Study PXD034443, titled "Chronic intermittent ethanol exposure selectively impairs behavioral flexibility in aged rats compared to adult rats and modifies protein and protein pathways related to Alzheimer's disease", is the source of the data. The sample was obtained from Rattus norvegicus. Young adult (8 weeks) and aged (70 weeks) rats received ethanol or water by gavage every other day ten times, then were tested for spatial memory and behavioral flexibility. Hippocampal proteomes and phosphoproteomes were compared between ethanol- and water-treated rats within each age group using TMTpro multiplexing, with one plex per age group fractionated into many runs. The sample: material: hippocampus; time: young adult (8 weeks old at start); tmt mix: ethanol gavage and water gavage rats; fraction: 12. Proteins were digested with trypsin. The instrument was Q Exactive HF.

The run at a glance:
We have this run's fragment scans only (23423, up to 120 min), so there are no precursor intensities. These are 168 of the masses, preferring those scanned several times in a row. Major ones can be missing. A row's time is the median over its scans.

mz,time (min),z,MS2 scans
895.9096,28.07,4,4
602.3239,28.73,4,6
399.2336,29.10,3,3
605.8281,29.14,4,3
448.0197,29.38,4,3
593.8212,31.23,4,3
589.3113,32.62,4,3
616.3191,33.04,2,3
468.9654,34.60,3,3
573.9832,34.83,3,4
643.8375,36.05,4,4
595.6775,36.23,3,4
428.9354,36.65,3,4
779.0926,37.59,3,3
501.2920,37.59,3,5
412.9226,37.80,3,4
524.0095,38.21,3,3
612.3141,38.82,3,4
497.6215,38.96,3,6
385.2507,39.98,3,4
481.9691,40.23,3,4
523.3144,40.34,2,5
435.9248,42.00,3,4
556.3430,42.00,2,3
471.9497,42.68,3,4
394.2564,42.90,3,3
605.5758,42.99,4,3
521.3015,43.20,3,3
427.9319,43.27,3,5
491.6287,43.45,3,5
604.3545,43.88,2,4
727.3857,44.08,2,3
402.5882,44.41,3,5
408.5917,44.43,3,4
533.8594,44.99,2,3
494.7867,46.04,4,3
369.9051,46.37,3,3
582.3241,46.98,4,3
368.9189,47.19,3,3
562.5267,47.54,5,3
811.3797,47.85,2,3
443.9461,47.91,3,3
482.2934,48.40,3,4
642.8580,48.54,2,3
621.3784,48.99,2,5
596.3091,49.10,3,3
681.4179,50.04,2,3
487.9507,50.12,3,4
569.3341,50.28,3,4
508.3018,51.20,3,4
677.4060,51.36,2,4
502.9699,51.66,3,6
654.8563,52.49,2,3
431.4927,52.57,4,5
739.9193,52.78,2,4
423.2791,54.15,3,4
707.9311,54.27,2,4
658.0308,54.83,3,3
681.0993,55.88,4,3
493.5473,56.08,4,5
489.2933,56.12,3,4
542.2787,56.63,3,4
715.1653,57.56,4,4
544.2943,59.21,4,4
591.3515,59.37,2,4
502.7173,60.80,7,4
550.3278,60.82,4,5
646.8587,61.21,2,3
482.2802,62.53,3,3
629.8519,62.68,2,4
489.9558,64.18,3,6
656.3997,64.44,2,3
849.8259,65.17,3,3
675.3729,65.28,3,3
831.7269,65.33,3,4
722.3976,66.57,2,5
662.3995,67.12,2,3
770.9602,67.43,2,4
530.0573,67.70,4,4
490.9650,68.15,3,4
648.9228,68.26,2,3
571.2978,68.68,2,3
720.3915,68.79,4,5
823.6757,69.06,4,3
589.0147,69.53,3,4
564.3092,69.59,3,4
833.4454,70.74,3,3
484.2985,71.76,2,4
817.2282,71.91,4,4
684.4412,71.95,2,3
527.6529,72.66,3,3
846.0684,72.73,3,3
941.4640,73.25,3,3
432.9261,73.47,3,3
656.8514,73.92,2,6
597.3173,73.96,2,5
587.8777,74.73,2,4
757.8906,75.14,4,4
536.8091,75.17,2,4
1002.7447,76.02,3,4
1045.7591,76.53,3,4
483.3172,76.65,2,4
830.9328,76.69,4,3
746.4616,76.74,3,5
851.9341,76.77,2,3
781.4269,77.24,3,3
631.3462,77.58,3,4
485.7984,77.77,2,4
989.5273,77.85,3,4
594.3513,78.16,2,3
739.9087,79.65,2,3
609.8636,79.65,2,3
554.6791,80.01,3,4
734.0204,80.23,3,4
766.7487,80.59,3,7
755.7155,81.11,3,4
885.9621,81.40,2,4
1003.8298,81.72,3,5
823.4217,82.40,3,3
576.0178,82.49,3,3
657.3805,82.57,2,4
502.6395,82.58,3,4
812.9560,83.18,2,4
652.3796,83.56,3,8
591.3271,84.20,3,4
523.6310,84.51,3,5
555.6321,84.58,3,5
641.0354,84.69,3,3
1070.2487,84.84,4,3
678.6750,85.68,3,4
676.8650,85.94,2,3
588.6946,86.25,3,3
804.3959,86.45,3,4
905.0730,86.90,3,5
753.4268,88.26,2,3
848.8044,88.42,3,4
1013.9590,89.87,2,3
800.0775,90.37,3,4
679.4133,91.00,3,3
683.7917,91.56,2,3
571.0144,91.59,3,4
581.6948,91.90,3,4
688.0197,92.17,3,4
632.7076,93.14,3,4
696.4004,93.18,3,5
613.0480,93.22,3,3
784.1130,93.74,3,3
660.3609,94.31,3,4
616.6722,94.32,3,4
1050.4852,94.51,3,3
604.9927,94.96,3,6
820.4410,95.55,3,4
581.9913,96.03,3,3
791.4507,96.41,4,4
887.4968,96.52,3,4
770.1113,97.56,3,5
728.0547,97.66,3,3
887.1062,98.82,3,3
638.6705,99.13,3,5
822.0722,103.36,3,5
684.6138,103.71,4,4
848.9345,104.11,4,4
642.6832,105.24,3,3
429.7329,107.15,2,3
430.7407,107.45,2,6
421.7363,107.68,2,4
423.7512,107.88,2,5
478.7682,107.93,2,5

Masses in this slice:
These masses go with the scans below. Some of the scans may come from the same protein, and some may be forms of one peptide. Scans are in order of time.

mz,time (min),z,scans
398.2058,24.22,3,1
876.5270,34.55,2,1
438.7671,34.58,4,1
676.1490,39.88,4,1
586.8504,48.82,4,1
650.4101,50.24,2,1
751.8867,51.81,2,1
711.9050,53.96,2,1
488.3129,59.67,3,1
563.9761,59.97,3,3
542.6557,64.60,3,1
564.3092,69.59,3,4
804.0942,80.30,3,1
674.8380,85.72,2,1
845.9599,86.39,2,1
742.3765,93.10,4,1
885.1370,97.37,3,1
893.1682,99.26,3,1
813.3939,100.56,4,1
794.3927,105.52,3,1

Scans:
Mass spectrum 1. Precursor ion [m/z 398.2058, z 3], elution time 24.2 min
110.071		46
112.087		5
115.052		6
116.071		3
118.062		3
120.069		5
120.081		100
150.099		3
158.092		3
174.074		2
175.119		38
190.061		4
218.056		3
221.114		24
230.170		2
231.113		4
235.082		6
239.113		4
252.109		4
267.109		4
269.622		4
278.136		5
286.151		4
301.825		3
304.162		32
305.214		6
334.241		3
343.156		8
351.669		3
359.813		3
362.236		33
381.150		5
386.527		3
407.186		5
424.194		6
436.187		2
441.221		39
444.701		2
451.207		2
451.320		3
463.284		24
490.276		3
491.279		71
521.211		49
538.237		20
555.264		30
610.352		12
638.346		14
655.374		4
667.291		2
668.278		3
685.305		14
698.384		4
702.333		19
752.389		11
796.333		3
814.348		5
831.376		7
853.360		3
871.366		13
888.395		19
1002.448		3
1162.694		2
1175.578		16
Fragment matches: y1+ = 175.119, y2+ = 304.162, y3+ = 441.221, y3++ = 221.114, y4+ = 555.264, y4++ = 278.136, y5+ = 702.333, y5++ = 351.669, y6+ = 831.376, b1+ = 362.236, b2+ = 491.279, b3+ = 638.346, b4+ = 752.389, y1-NH3+ = 158.092, y2-H2O+ = 286.151, y3-NH3+ = 424.194, y4-NH3+ = 538.237, y4-NH3++ = 269.622, y5-NH3+ = 685.305, y5-NH3++ = 343.156, y6-NH3+ = 814.348, y6-H2O++ = 407.186, a1+ = 334.241, a2+ = 463.284, a3+ = 610.352, int. HE-CO = 239.113, int. NH = 252.109, int. HE = 267.109, int. NHE = 381.150, imm(H) = 110.071, imm(R-NH3) = 112.087, imm(F) = 120.081, whole tag = 305.214
Top candidate: (tmtpro)-GEFNHER (near certain, 99%)
Protein: Sodium/potassium-transporting ATPase subunit beta-1 (Atp1b1, P07340)

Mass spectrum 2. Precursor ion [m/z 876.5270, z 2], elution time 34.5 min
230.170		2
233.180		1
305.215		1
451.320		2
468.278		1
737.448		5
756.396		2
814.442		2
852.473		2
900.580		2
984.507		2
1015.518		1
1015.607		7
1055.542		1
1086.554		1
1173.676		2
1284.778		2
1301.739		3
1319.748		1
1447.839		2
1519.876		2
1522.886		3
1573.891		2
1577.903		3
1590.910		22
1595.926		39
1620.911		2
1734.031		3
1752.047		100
Fragment matches: y1+ = 451.320, y4+ = 737.448, y5+ = 852.473, y6+ = 1284.778, b1+ = 468.278, b2+ = 900.580, b3+ = 1015.607, b5+ = 1173.676, b6+ = 1301.739, precursor+ = 1752.047, whole tag = 305.215
Top candidate: (tmtpro)-YK(tmtpro)DSAQK(tmtpro) (very likely, 85%)
Protein: Sodium/potassium-transporting ATPase subunit beta-1 (Atp1b1, P07340)

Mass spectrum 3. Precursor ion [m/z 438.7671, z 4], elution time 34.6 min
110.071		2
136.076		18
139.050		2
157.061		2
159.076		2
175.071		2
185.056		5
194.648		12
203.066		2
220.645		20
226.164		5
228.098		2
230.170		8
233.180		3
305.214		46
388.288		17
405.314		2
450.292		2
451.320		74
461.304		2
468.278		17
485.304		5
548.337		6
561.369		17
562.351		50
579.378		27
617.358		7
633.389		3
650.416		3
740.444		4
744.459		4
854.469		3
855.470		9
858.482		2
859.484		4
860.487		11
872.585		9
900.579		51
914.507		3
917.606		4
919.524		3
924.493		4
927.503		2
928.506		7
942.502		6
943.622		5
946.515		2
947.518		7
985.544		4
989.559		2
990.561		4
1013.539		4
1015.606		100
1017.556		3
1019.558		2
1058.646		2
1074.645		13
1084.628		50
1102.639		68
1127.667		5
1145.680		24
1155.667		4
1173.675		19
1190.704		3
Same neutral mass as scan 2, at another charge and at about the same time. Shared peaks include that scan's b1+, b2+, b3+, b5+ and y1+.
Fragment matches: y1+ = 451.320, y1++ = 226.164, y2+ = 579.378, y3+ = 650.416, b1+ = 468.278, b2+ = 900.579, b3+ = 1015.606, b4+ = 1102.639, b5+ = 1173.675, y2-H2O+ = 561.369, y2-NH3+ = 562.351, y3-NH3+ = 633.389, b4-H2O+ = 1084.628, b5-H2O+ = 1155.667, a2+ = 872.585, a4+ = 1074.645, a5+ = 1145.680, int. SA = 159.076, int. DS-CO = 175.071, int. DS-H2O = 185.056, int. DS = 203.066, int. K(tmtpro)D = 548.337, imm(Y) = 136.076, whole tag = 305.214
Top candidate: (tmtpro)-YK(tmtpro)DSAQK(tmtpro) (near certain, 99%)
Protein: Sodium/potassium-transporting ATPase subunit beta-1 (Atp1b1, P07340)

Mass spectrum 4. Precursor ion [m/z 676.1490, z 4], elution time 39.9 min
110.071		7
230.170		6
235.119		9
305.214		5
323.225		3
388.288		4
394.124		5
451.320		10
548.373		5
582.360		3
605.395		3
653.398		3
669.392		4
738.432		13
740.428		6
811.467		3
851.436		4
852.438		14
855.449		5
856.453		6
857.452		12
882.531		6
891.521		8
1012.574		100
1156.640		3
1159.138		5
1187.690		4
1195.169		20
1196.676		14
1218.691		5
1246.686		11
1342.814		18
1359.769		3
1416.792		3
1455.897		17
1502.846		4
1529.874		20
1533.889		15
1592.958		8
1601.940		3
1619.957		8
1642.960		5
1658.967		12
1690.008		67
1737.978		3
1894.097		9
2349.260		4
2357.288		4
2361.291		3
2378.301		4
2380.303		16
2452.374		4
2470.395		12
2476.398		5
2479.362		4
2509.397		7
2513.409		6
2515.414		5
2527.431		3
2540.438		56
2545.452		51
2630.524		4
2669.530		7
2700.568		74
Fragment matches: y1+ = 451.320, y4+ = 738.432, y9+ = 1342.814, y10+ = 1455.897, y11+ = 1592.958, y12+ = 1690.008, b3+ = 1012.574, b5+ = 1246.686, b6+ = 1359.769, b7+ = 1416.792, b8+ = 1529.874, b9+ = 1642.960, a5+ = 1218.691, imm(H) = 110.071, whole tag = 305.214
Top candidate: (tmtpro)-K(tmtpro)C(cam)DPHIGLLHR(me2)GTEK(tmtpro) (very likely, 85%)
Protein: NADH dehydrogenase [ubiquinone] iron-sulfur protein 2, mitochondrial (Ndufs2, Q641Y2)

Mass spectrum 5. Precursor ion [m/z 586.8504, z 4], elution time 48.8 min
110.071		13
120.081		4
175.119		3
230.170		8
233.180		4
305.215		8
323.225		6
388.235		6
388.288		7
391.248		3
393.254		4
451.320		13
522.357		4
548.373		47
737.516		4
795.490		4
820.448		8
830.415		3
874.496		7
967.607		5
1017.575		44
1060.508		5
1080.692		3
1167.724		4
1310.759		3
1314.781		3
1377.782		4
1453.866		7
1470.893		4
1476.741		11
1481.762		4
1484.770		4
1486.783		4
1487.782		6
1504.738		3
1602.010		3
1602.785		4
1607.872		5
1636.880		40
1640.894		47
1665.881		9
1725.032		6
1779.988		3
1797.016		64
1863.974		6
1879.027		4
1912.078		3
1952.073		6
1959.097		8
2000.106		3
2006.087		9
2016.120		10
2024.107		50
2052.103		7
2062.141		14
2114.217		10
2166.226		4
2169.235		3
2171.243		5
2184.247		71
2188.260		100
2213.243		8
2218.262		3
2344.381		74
Fragment matches: y1+ = 451.320, y2+ = 548.373, y5+ = 874.496, y9+ = 1377.782, y11+ = 1607.872, b1+ = 737.516, b3+ = 967.607, b4+ = 1080.692, b5+ = 1167.724, b6+ = 1314.781, b7+ = 1470.893, b10+ = 1797.016, b7-NH3+ = 1453.866, b10-NH3+ = 1779.988, precursor+ = 2344.381, imm(F) = 120.081, whole tag = 305.215
Top candidate: (tmtpro)-K(tmtpro)TEISFRPNDPK(tmtpro) (near certain, 99%)
Protein: Sodium/potassium-transporting ATPase subunit beta-1 (Atp1b1, P07340)

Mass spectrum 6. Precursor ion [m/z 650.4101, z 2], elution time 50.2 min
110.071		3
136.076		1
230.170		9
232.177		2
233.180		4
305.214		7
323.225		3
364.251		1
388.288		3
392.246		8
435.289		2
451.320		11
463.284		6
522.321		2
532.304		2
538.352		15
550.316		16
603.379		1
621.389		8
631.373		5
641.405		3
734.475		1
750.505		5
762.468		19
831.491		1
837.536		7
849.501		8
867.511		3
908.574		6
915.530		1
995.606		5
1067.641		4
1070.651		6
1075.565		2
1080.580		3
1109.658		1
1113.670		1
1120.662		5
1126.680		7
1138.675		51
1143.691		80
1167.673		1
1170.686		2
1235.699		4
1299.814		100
Fragment matches: y1+ = 451.320, y2+ = 538.352, y4+ = 750.505, y5+ = 837.536, y6+ = 908.574, b1+ = 392.246, b2+ = 463.284, b3+ = 550.316, b5+ = 762.468, b6+ = 849.501, b3-H2O+ = 532.304, b4-H2O+ = 631.373, b6-H2O+ = 831.491, a1+ = 364.251, a2+ = 435.289, a3+ = 522.321, a5+ = 734.475, precursor-H2O++ = 641.405, precursor+ = 1299.814, whole tag = 305.214
Top candidate: (tmtpro)-SASVLSK(tmtpro) (likely, 80%)
Protein: SMCR8-C9orf72 complex subunit (Smcr8, D3ZJR6), if the peptide is right

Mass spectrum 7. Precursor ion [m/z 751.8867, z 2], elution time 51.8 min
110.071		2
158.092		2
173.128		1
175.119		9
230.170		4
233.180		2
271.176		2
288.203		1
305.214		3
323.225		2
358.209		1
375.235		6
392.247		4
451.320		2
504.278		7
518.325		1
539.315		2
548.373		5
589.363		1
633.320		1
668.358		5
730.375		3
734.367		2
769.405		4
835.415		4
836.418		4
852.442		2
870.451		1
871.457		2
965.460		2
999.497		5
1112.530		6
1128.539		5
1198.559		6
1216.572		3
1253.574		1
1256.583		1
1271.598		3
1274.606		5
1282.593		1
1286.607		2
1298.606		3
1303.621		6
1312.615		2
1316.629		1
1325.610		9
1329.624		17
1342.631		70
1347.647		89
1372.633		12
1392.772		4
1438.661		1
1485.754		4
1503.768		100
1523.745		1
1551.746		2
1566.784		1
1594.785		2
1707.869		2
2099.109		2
Fragment matches: y1+ = 175.119, y2+ = 288.203, y3+ = 375.235, y4+ = 504.278, y5+ = 633.320, y6+ = 734.367, y7+ = 835.415, b1+ = 392.247, b2+ = 539.315, b3+ = 668.358, b4+ = 769.405, b5+ = 870.451, b6+ = 999.497, b7+ = 1128.539, y1-NH3+ = 158.092, y2-NH3+ = 271.176, y3-NH3+ = 358.209, b5-H2O+ = 852.442, whole tag = 305.214
Top candidate: (tmtpro)-SFETTEESLR (very likely, 90%)
Protein: Heterogeneous nuclear ribonucleoproteins A2/B1 (Hnrnpa2b1, A7VJC2)

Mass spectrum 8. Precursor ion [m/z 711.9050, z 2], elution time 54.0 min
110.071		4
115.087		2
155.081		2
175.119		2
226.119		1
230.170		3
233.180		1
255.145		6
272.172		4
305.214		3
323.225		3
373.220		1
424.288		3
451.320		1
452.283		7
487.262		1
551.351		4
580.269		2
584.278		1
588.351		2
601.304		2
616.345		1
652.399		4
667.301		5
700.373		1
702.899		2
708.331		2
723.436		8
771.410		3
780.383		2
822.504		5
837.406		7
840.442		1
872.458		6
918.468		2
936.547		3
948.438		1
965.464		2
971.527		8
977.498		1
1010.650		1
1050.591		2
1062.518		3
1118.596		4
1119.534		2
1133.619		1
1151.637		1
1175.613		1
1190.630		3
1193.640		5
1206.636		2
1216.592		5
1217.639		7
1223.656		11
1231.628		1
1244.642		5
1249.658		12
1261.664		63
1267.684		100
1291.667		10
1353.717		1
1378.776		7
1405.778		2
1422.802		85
Fragment matches: y1+ = 175.119, y2+ = 272.172, y3+ = 373.220, y4+ = 487.262, y5+ = 601.304, y6+ = 700.373, y7+ = 771.410, y8+ = 872.458, y9+ = 971.527, b1+ = 452.283, b2+ = 551.351, b3+ = 652.399, b4+ = 723.436, b5+ = 822.504, b6+ = 936.547, b7+ = 1050.591, b8+ = 1151.637, y2-NH3+ = 255.145, y5-NH3+ = 584.278, b8-H2O+ = 1133.619, a1+ = 424.288, precursor-H2O++ = 702.899, precursor+ = 1422.802, whole tag = 305.214
Top candidate: (tmtpro)-FVTAVNNTPR (near certain, 99%)
Protein: DENN domain-containing protein 5A (Dennd5a, G3V7Q0)

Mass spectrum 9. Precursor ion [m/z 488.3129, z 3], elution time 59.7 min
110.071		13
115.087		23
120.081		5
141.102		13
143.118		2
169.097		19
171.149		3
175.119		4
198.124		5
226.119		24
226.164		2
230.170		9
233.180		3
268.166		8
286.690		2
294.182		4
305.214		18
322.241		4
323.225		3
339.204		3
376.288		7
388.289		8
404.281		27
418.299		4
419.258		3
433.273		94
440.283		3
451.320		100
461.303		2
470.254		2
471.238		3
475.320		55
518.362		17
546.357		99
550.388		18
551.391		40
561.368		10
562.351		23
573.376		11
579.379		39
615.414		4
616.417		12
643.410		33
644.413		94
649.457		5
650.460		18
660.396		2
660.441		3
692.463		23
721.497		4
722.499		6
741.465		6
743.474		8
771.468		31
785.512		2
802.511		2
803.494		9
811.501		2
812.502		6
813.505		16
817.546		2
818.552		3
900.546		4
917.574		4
Fragment matches: y1+ = 451.320, y1++ = 226.164, y2+ = 579.379, y3+ = 692.463, y5+ = 917.574, b1+ = 433.273, b2+ = 546.357, b3+ = 643.410, b4+ = 771.468, y2-H2O+ = 561.368, y2-NH3+ = 562.351, y4-H2O+ = 802.511, y4-NH3+ = 803.494, y5-NH3+ = 900.546, a2+ = 518.362, a3+ = 615.414, a4+ = 743.474, int. PQ-CO = 198.124, int. PQ = 226.119, int. IPQ = 339.204, whole tag = 305.214
Top candidate: (tmtpro)-QIPQIQK(tmtpro) (near certain, 99%)
Protein: Sodium/potassium-transporting ATPase subunit beta-1 (Atp1b1, P07340)

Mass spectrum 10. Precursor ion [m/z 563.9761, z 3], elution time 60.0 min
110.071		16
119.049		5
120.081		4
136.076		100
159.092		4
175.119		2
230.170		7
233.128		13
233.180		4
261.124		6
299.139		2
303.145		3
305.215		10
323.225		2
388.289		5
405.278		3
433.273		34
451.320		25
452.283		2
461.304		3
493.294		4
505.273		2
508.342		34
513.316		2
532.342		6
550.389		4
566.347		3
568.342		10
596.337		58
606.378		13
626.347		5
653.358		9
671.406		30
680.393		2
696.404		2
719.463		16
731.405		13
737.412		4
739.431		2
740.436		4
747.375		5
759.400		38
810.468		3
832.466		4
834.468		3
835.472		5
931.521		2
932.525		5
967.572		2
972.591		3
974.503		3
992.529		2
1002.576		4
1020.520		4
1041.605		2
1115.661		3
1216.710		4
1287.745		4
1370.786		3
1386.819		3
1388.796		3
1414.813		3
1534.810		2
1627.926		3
Fragment matches: y1+ = 451.320, y2+ = 508.342, y3+ = 671.406, y4+ = 834.468, y5+ = 931.521, b1+ = 433.273, b2+ = 596.337, b3+ = 759.400, a1+ = 405.278, a2+ = 568.342, a3+ = 731.405, int. YP-CO = 233.128, int. YP = 261.124, imm(Y) = 136.076, whole tag = 305.215
Top candidate: (tmtpro)-QYYPYYGK(tmtpro) (near certain, 99%)
Protein: Sodium/potassium-transporting ATPase subunit beta-1 (Atp1b1, P07340)

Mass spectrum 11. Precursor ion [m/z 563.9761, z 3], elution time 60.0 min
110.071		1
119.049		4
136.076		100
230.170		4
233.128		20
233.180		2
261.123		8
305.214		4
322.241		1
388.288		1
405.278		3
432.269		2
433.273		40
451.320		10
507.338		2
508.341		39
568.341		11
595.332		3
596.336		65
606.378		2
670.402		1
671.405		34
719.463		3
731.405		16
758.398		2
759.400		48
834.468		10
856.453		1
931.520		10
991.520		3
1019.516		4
Same precursor as scan 10 and at about the same time. Recurring here: that scan's b1+, b2+, b3+, y1+, y2+, y3+, y4+ and y5+.
Fragment matches: y1+ = 451.320, y2+ = 508.341, y3+ = 671.405, y4+ = 834.468, y5+ = 931.520, b1+ = 433.273, b2+ = 596.336, b3+ = 759.400, b4+ = 856.453, b5+ = 1019.516, a1+ = 405.278, a2+ = 568.341, a3+ = 731.405, a5+ = 991.520, int. YP-CO = 233.128, int. YP = 261.123, imm(Y) = 136.076, whole tag = 305.214
Top candidate: (tmtpro)-QYYPYYGK(tmtpro) (near certain, 99%)
Protein: Sodium/potassium-transporting ATPase subunit beta-1 (Atp1b1, P07340)

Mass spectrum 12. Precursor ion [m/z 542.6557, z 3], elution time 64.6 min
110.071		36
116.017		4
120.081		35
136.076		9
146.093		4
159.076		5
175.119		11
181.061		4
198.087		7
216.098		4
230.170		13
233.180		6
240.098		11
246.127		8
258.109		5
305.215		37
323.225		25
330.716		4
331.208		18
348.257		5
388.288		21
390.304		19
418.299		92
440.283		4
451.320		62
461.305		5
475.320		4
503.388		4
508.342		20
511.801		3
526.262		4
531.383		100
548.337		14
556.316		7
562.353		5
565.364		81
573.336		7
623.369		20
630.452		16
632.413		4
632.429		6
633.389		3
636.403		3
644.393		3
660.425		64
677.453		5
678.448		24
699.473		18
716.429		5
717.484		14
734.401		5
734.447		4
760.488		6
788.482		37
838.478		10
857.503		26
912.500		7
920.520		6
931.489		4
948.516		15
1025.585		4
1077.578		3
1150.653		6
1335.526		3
Fragment matches: y1+ = 451.320, y2+ = 565.364, y3+ = 678.448, y4+ = 838.478, b1+ = 418.299, b2+ = 531.383, b3+ = 660.425, b4+ = 788.482, b5+ = 948.516, y2-NH3+ = 548.337, y6-H2O+ = 1077.578, b5-NH3+ = 931.489, a1+ = 390.304, a2+ = 503.388, a3+ = 632.429, a4+ = 760.488, a5+ = 920.520, int. EQ-H2O = 240.098, int. EQ = 258.109, whole tag = 305.215
Top candidate: (tmtpro)-IIEQC(cam)LNK(tmtpro) (near certain, 99%)
Protein: NADH dehydrogenase [ubiquinone] iron-sulfur protein 2, mitochondrial (Ndufs2, Q641Y2)

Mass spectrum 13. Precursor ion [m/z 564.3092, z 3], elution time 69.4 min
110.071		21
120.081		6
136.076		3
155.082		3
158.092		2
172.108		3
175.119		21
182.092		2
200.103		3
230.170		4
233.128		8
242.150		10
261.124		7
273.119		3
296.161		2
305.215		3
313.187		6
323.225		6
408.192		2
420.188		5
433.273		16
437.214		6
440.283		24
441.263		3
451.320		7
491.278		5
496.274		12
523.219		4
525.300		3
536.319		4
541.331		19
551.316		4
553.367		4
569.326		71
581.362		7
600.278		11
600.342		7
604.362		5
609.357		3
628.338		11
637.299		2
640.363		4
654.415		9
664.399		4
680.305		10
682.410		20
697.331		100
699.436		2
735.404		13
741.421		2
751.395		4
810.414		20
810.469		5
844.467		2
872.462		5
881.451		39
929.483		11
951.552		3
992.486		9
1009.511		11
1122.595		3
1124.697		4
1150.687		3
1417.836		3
Fragment matches: y1+ = 175.119, y3+ = 437.214, y4+ = 600.278, y5+ = 697.331, y6+ = 810.414, y7+ = 881.451, y8+ = 1009.511, y9+ = 1122.595, b2+ = 569.326, b3+ = 682.410, b4+ = 810.469, y1-NH3+ = 158.092, y2-NH3+ = 273.119, y3-NH3+ = 420.188, y5-NH3+ = 680.305, y8-NH3+ = 992.486, b2-H2O+ = 551.316, b3-H2O+ = 664.399, a2+ = 541.331, a3+ = 654.415, int. QA-CO = 172.108, int. QA = 200.103, int. PY-CO = 233.128, int. LQ = 242.150, int. PY = 261.124, int. LQA = 313.187, int. PYF = 408.192, int. PYFD = 523.219, imm(F) = 120.081, imm(Y) = 136.076, whole tag = 305.215
Top candidate: (tmtpro)-TYLQALPYFDR (near certain, 99%)
Protein: NADH dehydrogenase [ubiquinone] iron-sulfur protein 2, mitochondrial (Ndufs2, Q641Y2)

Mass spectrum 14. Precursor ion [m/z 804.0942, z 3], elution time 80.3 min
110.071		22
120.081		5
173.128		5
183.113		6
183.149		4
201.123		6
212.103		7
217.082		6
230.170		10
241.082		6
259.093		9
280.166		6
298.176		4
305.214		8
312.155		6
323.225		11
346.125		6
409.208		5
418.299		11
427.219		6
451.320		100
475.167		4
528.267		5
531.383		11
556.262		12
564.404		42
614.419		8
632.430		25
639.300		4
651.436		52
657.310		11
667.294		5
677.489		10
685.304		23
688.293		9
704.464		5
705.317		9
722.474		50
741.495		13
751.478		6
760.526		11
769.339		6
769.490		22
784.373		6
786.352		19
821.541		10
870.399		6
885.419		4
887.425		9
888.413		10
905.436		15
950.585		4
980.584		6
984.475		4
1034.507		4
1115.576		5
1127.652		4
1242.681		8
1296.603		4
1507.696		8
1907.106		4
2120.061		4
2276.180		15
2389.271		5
Fragment matches: y1+ = 451.320, y2+ = 564.404, y3+ = 651.436, y4+ = 722.474, y5+ = 821.541, y6+ = 950.585, b2+ = 201.123, b6+ = 705.317, b8+ = 905.436, b10+ = 1115.576, y4-H2O+ = 704.464, b2-H2O+ = 183.113, b3-H2O+ = 312.155, b6-NH3+ = 688.293, b8-H2O+ = 887.425, b8-NH3+ = 888.413, b9-H2O+ = 984.475, a2+ = 173.128, int. SE = 217.082, int. EE-H2O = 241.082, int. EE = 259.093, int. VTP-H2O = 280.166, int. VTP = 298.176, int. SEE = 346.125, int. PLSE = 427.219, int. SEEE = 475.167, int. PLSEE = 556.262, int. PLSEEE = 685.304, imm(F) = 120.081, whole tag = 305.214
Top candidate: VTEFNNVTPLSEEEVASIK(tmtpro) (near certain, 99%)
Protein: Microtubule-associated protein 4 (Map4, Q5M7W5)

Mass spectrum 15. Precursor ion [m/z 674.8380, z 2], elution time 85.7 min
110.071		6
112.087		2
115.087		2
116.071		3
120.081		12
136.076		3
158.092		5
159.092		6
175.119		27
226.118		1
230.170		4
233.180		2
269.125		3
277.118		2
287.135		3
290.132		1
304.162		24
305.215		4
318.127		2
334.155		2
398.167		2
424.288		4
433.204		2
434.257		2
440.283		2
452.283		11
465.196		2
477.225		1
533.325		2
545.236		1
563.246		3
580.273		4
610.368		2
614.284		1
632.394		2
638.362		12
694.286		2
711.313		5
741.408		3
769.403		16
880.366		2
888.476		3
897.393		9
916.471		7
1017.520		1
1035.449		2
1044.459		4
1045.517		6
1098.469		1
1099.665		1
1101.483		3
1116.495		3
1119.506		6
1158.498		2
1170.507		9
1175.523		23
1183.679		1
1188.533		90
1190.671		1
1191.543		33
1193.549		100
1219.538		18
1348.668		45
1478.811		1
Fragment matches: y1+ = 175.119, y2+ = 304.162, y3+ = 433.204, y4+ = 580.273, y5+ = 711.313, y6+ = 897.393, b1+ = 452.283, b2+ = 638.362, b3+ = 769.403, b4+ = 916.471, b5+ = 1045.517, y1-NH3+ = 158.092, y2-NH3+ = 287.135, y4-NH3+ = 563.246, y5-NH3+ = 694.286, y6-NH3+ = 880.366, a1+ = 424.288, a2+ = 610.368, a3+ = 741.408, a4+ = 888.476, a5+ = 1017.520, precursor+ = 1348.668, int. WMF = 465.196, imm(R-NH3) = 112.087, imm(F) = 120.081, imm(W) = 159.092, whole tag = 305.215
Top candidate: (tmtpro)-FWMFEER (near certain, 99%)
Protein: NADH dehydrogenase [ubiquinone] iron-sulfur protein 2, mitochondrial (Ndufs2, Q641Y2)

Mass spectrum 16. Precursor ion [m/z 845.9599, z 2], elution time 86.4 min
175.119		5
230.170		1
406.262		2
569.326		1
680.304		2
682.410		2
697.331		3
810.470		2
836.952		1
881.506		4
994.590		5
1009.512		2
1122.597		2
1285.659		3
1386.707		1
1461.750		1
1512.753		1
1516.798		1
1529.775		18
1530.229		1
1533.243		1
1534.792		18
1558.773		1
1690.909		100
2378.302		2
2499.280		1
Same neutral mass as scan 13, at another charge, but 17 min later. The peaks in common include that scan's b2+, b3+, b4+, y1+, y5+, y8+ and y9+.
Fragment matches: y1+ = 175.119, y5+ = 697.331, y8+ = 1009.512, y9+ = 1122.597, y10+ = 1285.659, b1+ = 406.262, b2+ = 569.326, b3+ = 682.410, b4+ = 810.470, b5+ = 881.506, b6+ = 994.590, b10+ = 1516.798, y5-NH3+ = 680.304, precursor-H2O++ = 836.952, precursor+ = 1690.909
Top candidate: (tmtpro)-TYLQALPYFDR (near certain, 99%)
Protein: NADH dehydrogenase [ubiquinone] iron-sulfur protein 2, mitochondrial (Ndufs2, Q641Y2)

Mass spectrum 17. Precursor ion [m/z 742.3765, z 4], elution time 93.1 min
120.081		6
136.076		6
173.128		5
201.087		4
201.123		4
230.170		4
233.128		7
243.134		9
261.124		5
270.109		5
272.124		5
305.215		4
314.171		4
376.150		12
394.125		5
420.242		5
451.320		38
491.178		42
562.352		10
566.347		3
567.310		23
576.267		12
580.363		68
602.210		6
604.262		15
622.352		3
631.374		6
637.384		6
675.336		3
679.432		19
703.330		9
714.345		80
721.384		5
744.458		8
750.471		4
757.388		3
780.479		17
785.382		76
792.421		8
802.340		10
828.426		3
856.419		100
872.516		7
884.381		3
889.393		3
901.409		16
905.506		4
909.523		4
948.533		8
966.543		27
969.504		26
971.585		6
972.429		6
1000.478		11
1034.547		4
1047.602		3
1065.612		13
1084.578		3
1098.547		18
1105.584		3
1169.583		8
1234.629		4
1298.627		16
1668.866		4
Fragment matches: y1+ = 451.320, y2+ = 580.363, y3+ = 679.432, y4+ = 780.479, y5+ = 909.523, y6+ = 966.543, y7+ = 1065.612, y12+ = 1668.866, b1+ = 420.242, b2+ = 567.310, b3+ = 714.345, b4+ = 785.382, b5+ = 856.419, b6+ = 969.504, b7+ = 1098.547, b8+ = 1169.583, b9+ = 1298.627, y2-H2O+ = 562.352, y6-H2O+ = 948.533, y7-H2O+ = 1047.602, b4-CH4SO+ = 721.384, b5-CH4SO+ = 792.421, b6-CH4SO+ = 905.506, b7-CH4SO+ = 1034.547, b8-CH4SO+ = 1105.584, b9-CH4SO+ = 1234.629, a4+ = 757.388, a5+ = 828.426, int. TV-CO = 173.128, int. EA = 201.087, int. TV = 201.123, int. PY-CO = 233.128, int. LE = 243.134, int. PY = 261.124, int. ALE = 314.171, int. PYD = 376.150, int. YDD = 394.125, int. PYDD = 491.178, int. PYDDI = 604.262, int. PYDDIV = 703.330, imm(F) = 120.081, imm(Y) = 136.076, whole tag = 305.215
Top candidate: (tmtpro)-DFM(ox)AALEAEPYDDIVGETVEK(tmtpro) (near certain, 99%)
Protein: Microtubule-associated protein 4 (Map4, Q5M7W5)

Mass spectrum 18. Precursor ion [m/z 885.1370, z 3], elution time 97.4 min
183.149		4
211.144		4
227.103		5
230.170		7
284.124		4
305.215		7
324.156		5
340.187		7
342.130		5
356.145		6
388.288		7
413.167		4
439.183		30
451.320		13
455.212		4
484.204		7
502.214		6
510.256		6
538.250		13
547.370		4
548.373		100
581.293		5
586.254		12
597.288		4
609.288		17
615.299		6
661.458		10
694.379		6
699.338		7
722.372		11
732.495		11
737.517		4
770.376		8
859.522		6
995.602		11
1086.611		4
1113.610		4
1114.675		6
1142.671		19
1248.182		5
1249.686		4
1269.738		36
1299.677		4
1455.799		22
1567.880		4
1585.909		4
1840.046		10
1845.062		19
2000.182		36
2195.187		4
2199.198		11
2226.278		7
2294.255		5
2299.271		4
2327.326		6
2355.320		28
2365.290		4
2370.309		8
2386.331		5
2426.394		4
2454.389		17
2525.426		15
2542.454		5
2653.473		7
Fragment matches: y1+ = 451.320, y2+ = 548.373, y3+ = 661.458, y4+ = 732.495, y9+ = 1269.738, b5+ = 502.214, b6+ = 615.299, b4-H2O+ = 413.167, b5-H2O+ = 484.204, b6-H2O+ = 597.288, int. PPE = 324.156, int. PIE = 340.187, int. PED = 342.130, int. PPED = 439.183, int. PPEDV = 538.250, int. PIEMD = 586.254, int. PPEDVA = 609.288, int. PIEMDL = 699.338, whole tag = 305.215
Top candidate: EAETALPIEMDLAPPEDVALPK(tmtpro) (very likely, 90%)
Protein: Microtubule-associated protein 4 (Map4, Q5M7W5)

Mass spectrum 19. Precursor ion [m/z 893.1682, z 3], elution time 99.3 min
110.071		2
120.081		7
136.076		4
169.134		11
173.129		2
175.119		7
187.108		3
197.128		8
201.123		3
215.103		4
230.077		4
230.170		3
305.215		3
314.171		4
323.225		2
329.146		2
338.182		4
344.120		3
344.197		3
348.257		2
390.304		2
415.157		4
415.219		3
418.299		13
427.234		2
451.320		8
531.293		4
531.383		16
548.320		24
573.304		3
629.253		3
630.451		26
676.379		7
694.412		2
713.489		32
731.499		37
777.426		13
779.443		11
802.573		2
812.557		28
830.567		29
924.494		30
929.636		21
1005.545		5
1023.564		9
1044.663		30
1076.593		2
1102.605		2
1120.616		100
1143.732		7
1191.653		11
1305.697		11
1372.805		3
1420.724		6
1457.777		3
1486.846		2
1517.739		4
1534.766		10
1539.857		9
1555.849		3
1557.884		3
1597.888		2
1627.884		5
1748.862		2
Fragment matches: y1+ = 175.119, y2+ = 338.182, y4+ = 548.320, y5+ = 676.379, y6+ = 777.426, y7+ = 924.494, y8+ = 1023.564, y9+ = 1120.616, y10+ = 1191.653, y11+ = 1305.697, y12+ = 1420.724, y13+ = 1534.766, y15+ = 1748.862, b1+ = 418.299, b2+ = 531.383, b3+ = 630.451, b4+ = 731.499, b5+ = 830.567, b6+ = 929.636, b7+ = 1044.663, b8+ = 1143.732, b10+ = 1372.805, b11+ = 1486.846, b12+ = 1557.884, y4-NH3+ = 531.293, y8-H2O+ = 1005.545, y9-H2O+ = 1102.605, y13-NH3+ = 1517.739, b4-H2O+ = 713.489, b5-H2O+ = 812.557, a1+ = 390.304, a5+ = 802.573, int. PV-CO = 169.134, int. VT-CO = 173.129, int. VD-CO = 187.108, int. PV = 197.128, int. VT = 201.123, int. VD = 215.103, int. ND = 230.077, int. VVD = 314.171, int. DVN = 329.146, int. NDN = 344.120, int. PVF = 344.197, int. NDNA = 415.157, int. TVVD = 415.219, int. PVFTQ = 573.304, imm(F) = 120.081, imm(Y) = 136.076, whole tag = 305.215
Top candidate: (tmtpro)-ILVTVVDVNDNAPVFTQPIYR (near certain, 99%)
Protein: RCG49295, isoform CRA_m (rCG_49295, A6J396)

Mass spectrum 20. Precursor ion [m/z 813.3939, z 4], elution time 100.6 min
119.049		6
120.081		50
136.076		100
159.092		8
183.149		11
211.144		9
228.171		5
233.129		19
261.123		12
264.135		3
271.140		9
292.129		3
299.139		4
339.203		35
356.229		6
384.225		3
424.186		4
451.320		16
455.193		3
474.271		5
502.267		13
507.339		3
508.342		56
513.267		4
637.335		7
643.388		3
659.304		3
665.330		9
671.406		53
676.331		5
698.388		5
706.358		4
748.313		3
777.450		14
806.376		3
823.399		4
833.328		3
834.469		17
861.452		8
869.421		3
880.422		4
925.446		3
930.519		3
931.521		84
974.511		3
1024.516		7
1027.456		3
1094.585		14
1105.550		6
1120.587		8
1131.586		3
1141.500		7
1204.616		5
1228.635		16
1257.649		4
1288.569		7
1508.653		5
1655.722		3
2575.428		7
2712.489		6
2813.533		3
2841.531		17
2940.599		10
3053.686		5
Relative to scan 10, the neutral mass is about 1560.64 Da heavier. Recurring here: that scan's y1+, y2+, y3+, y4+ and y5+.
Fragment matches: y1+ = 451.320, y2+ = 508.342, y3+ = 671.406, y4+ = 834.469, y5+ = 931.521, y6+ = 1094.585, y7+ = 1257.649, b3+ = 271.140, b4+ = 384.225, b5+ = 513.267, b6+ = 676.331, b7+ = 823.399, b8+ = 880.422, b9+ = 1027.456, b11+ = 1141.500, b12+ = 1288.569, b14+ = 1508.653, b15+ = 1655.722, b6-NH3+ = 659.304, b7-NH3+ = 806.376, a4+ = 356.229, int. PL-CO = 183.149, int. PL = 211.144, int. YP-CO = 233.129, int. YP = 261.123, int. QY-CO = 264.135, int. QY = 292.129, int. PLQ = 339.203, int. YYP = 424.186, int. QYY = 455.193, int. PLQY = 502.267, int. PLQYY = 665.330, imm(F) = 120.081, imm(Y) = 136.076
Top candidate: VGNIEYFGM(ox)GGFYGFPLQYYPYYGK(tmtpro) (near certain, 99%)
Protein: Sodium/potassium-transporting ATPase subunit beta-1 (Atp1b1, P07340)

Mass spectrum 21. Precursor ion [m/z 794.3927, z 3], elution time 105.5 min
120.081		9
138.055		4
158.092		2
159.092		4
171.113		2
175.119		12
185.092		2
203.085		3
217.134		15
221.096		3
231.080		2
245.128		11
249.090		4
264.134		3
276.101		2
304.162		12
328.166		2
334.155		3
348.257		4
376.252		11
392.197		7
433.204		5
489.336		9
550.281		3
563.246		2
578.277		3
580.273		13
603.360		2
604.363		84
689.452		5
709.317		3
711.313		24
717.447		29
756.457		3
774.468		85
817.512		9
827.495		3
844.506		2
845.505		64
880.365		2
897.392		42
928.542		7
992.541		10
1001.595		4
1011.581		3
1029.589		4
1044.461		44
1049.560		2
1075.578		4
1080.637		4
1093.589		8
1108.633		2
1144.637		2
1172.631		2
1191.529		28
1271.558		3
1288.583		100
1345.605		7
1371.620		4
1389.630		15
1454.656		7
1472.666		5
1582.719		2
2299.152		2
Against scan 15, this peptide measures about 1032.49 Da heavier. Shared peaks include scan 15's y1+, y2+, y3+, y4+, y5+ and y6+.
Fragment matches: y1+ = 175.119, y2+ = 304.162, y3+ = 433.204, y4+ = 580.273, y5+ = 711.313, y6+ = 897.392, y7+ = 1044.461, y8+ = 1191.529, y9+ = 1288.583, y10+ = 1389.630, b1+ = 376.252, b2+ = 489.336, b3+ = 604.363, b4+ = 717.447, b5+ = 774.468, b6+ = 845.505, b7+ = 992.541, b8+ = 1093.589, y1-NH3+ = 158.092, y4-NH3+ = 563.246, y6-NH3+ = 880.365, y9-NH3+ = 1271.558, y10-H2O+ = 1371.620, y11-CH4SO+ = 1472.666, b5-H2O+ = 756.457, b6-H2O+ = 827.495, b7-CH4SO+ = 928.542, b8-CH4SO+ = 1029.589, b8-H2O+ = 1075.578, b9-H2O+ = 1172.631, a1+ = 348.257, a4+ = 689.452, a6+ = 817.512, int. IG = 171.113, int. PF-CO = 217.134, int. M(ox)T-CO = 221.096, int. M(ox)T-H2O = 231.080, int. PF = 245.128, int. M(ox)T = 249.090, int. GAM(ox) = 276.101, int. FW = 334.155, int. PFF = 392.197, int. PFFW = 578.277, int. PFFWM = 709.317, imm(F) = 120.081, imm(W) = 159.092
Top candidate: (tmtpro)-ALDIGAM(ox)TPFFWMFEER (near certain, 99%)
Protein: NADH dehydrogenase [ubiquinone] iron-sulfur protein 2, mitochondrial (Ndufs2, Q641Y2)

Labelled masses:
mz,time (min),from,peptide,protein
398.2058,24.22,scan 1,(tmtpro)-GEFNHER,Atp1b1
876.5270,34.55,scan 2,(tmtpro)-YK(tmtpro)DSAQK(tmtpro),Atp1b1
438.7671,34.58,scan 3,(tmtpro)-YK(tmtpro)DSAQK(tmtpro),Atp1b1
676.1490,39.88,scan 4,(tmtpro)-K(tmtpro)C(cam)DPHIGLLHR(me2)GTEK(tmtpro),Ndufs2
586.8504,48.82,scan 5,(tmtpro)-K(tmtpro)TEISFRPNDPK(tmtpro),Atp1b1
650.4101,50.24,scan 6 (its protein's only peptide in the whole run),(tmtpro)-SASVLSK(tmtpro) (uncertain),"Smcr8, if the peptide is right (rests on one peptide)"
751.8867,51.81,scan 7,(tmtpro)-SFETTEESLR,Hnrnpa2b1
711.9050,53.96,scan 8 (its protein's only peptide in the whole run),(tmtpro)-FVTAVNNTPR,Dennd5a (rests on one peptide)
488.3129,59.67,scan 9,(tmtpro)-QIPQIQK(tmtpro),Atp1b1
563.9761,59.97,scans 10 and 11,(tmtpro)-QYYPYYGK(tmtpro),Atp1b1
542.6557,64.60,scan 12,(tmtpro)-IIEQC(cam)LNK(tmtpro),Ndufs2
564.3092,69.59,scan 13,(tmtpro)-TYLQALPYFDR,Ndufs2
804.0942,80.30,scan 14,VTEFNNVTPLSEEEVASIK(tmtpro),Map4
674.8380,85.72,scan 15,(tmtpro)-FWMFEER,Ndufs2
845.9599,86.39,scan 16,(tmtpro)-TYLQALPYFDR,Ndufs2
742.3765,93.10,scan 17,(tmtpro)-DFM(ox)AALEAEPYDDIVGETVEK(tmtpro),Map4
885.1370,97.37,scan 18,EAETALPIEMDLAPPEDVALPK(tmtpro),Map4
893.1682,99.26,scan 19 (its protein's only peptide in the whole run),(tmtpro)-ILVTVVDVNDNAPVFTQPIYR,"RCG49295, isoform CRA_m (A6J396) (rests on one peptide)"
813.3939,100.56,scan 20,VGNIEYFGM(ox)GGFYGFPLQYYPYYGK(tmtpro),Atp1b1
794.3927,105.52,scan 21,(tmtpro)-ALDIGAM(ox)TPFFWMFEER,Ndufs2

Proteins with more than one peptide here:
- Scans 1, 2, 3, 5, 9, 10, 11 and 20: 6 peptides of Sodium/potassium-transporting ATPase subunit beta-1 (Atp1b1, P07340). These scans cover residues 79-96, 112-118, 137-143 and 225-249 of its 304 residues.
- Scans 4, 12, 13, 15, 16 and 21: 5 peptides of NADH dehydrogenase [ubiquinone] iron-sulfur protein 2, mitochondrial (Ndufs2, Q641Y2). These scans cover residues 108-122, 128-138, 191-207 and 343-350 of its 463 residues.
- Scans 14, 17 and 18: 3 peptides of Microtubule-associated protein 4 (Map4, Q5M7W5). These scans cover residues 24-44, 354-375 and 499-517 of its 1057 residues.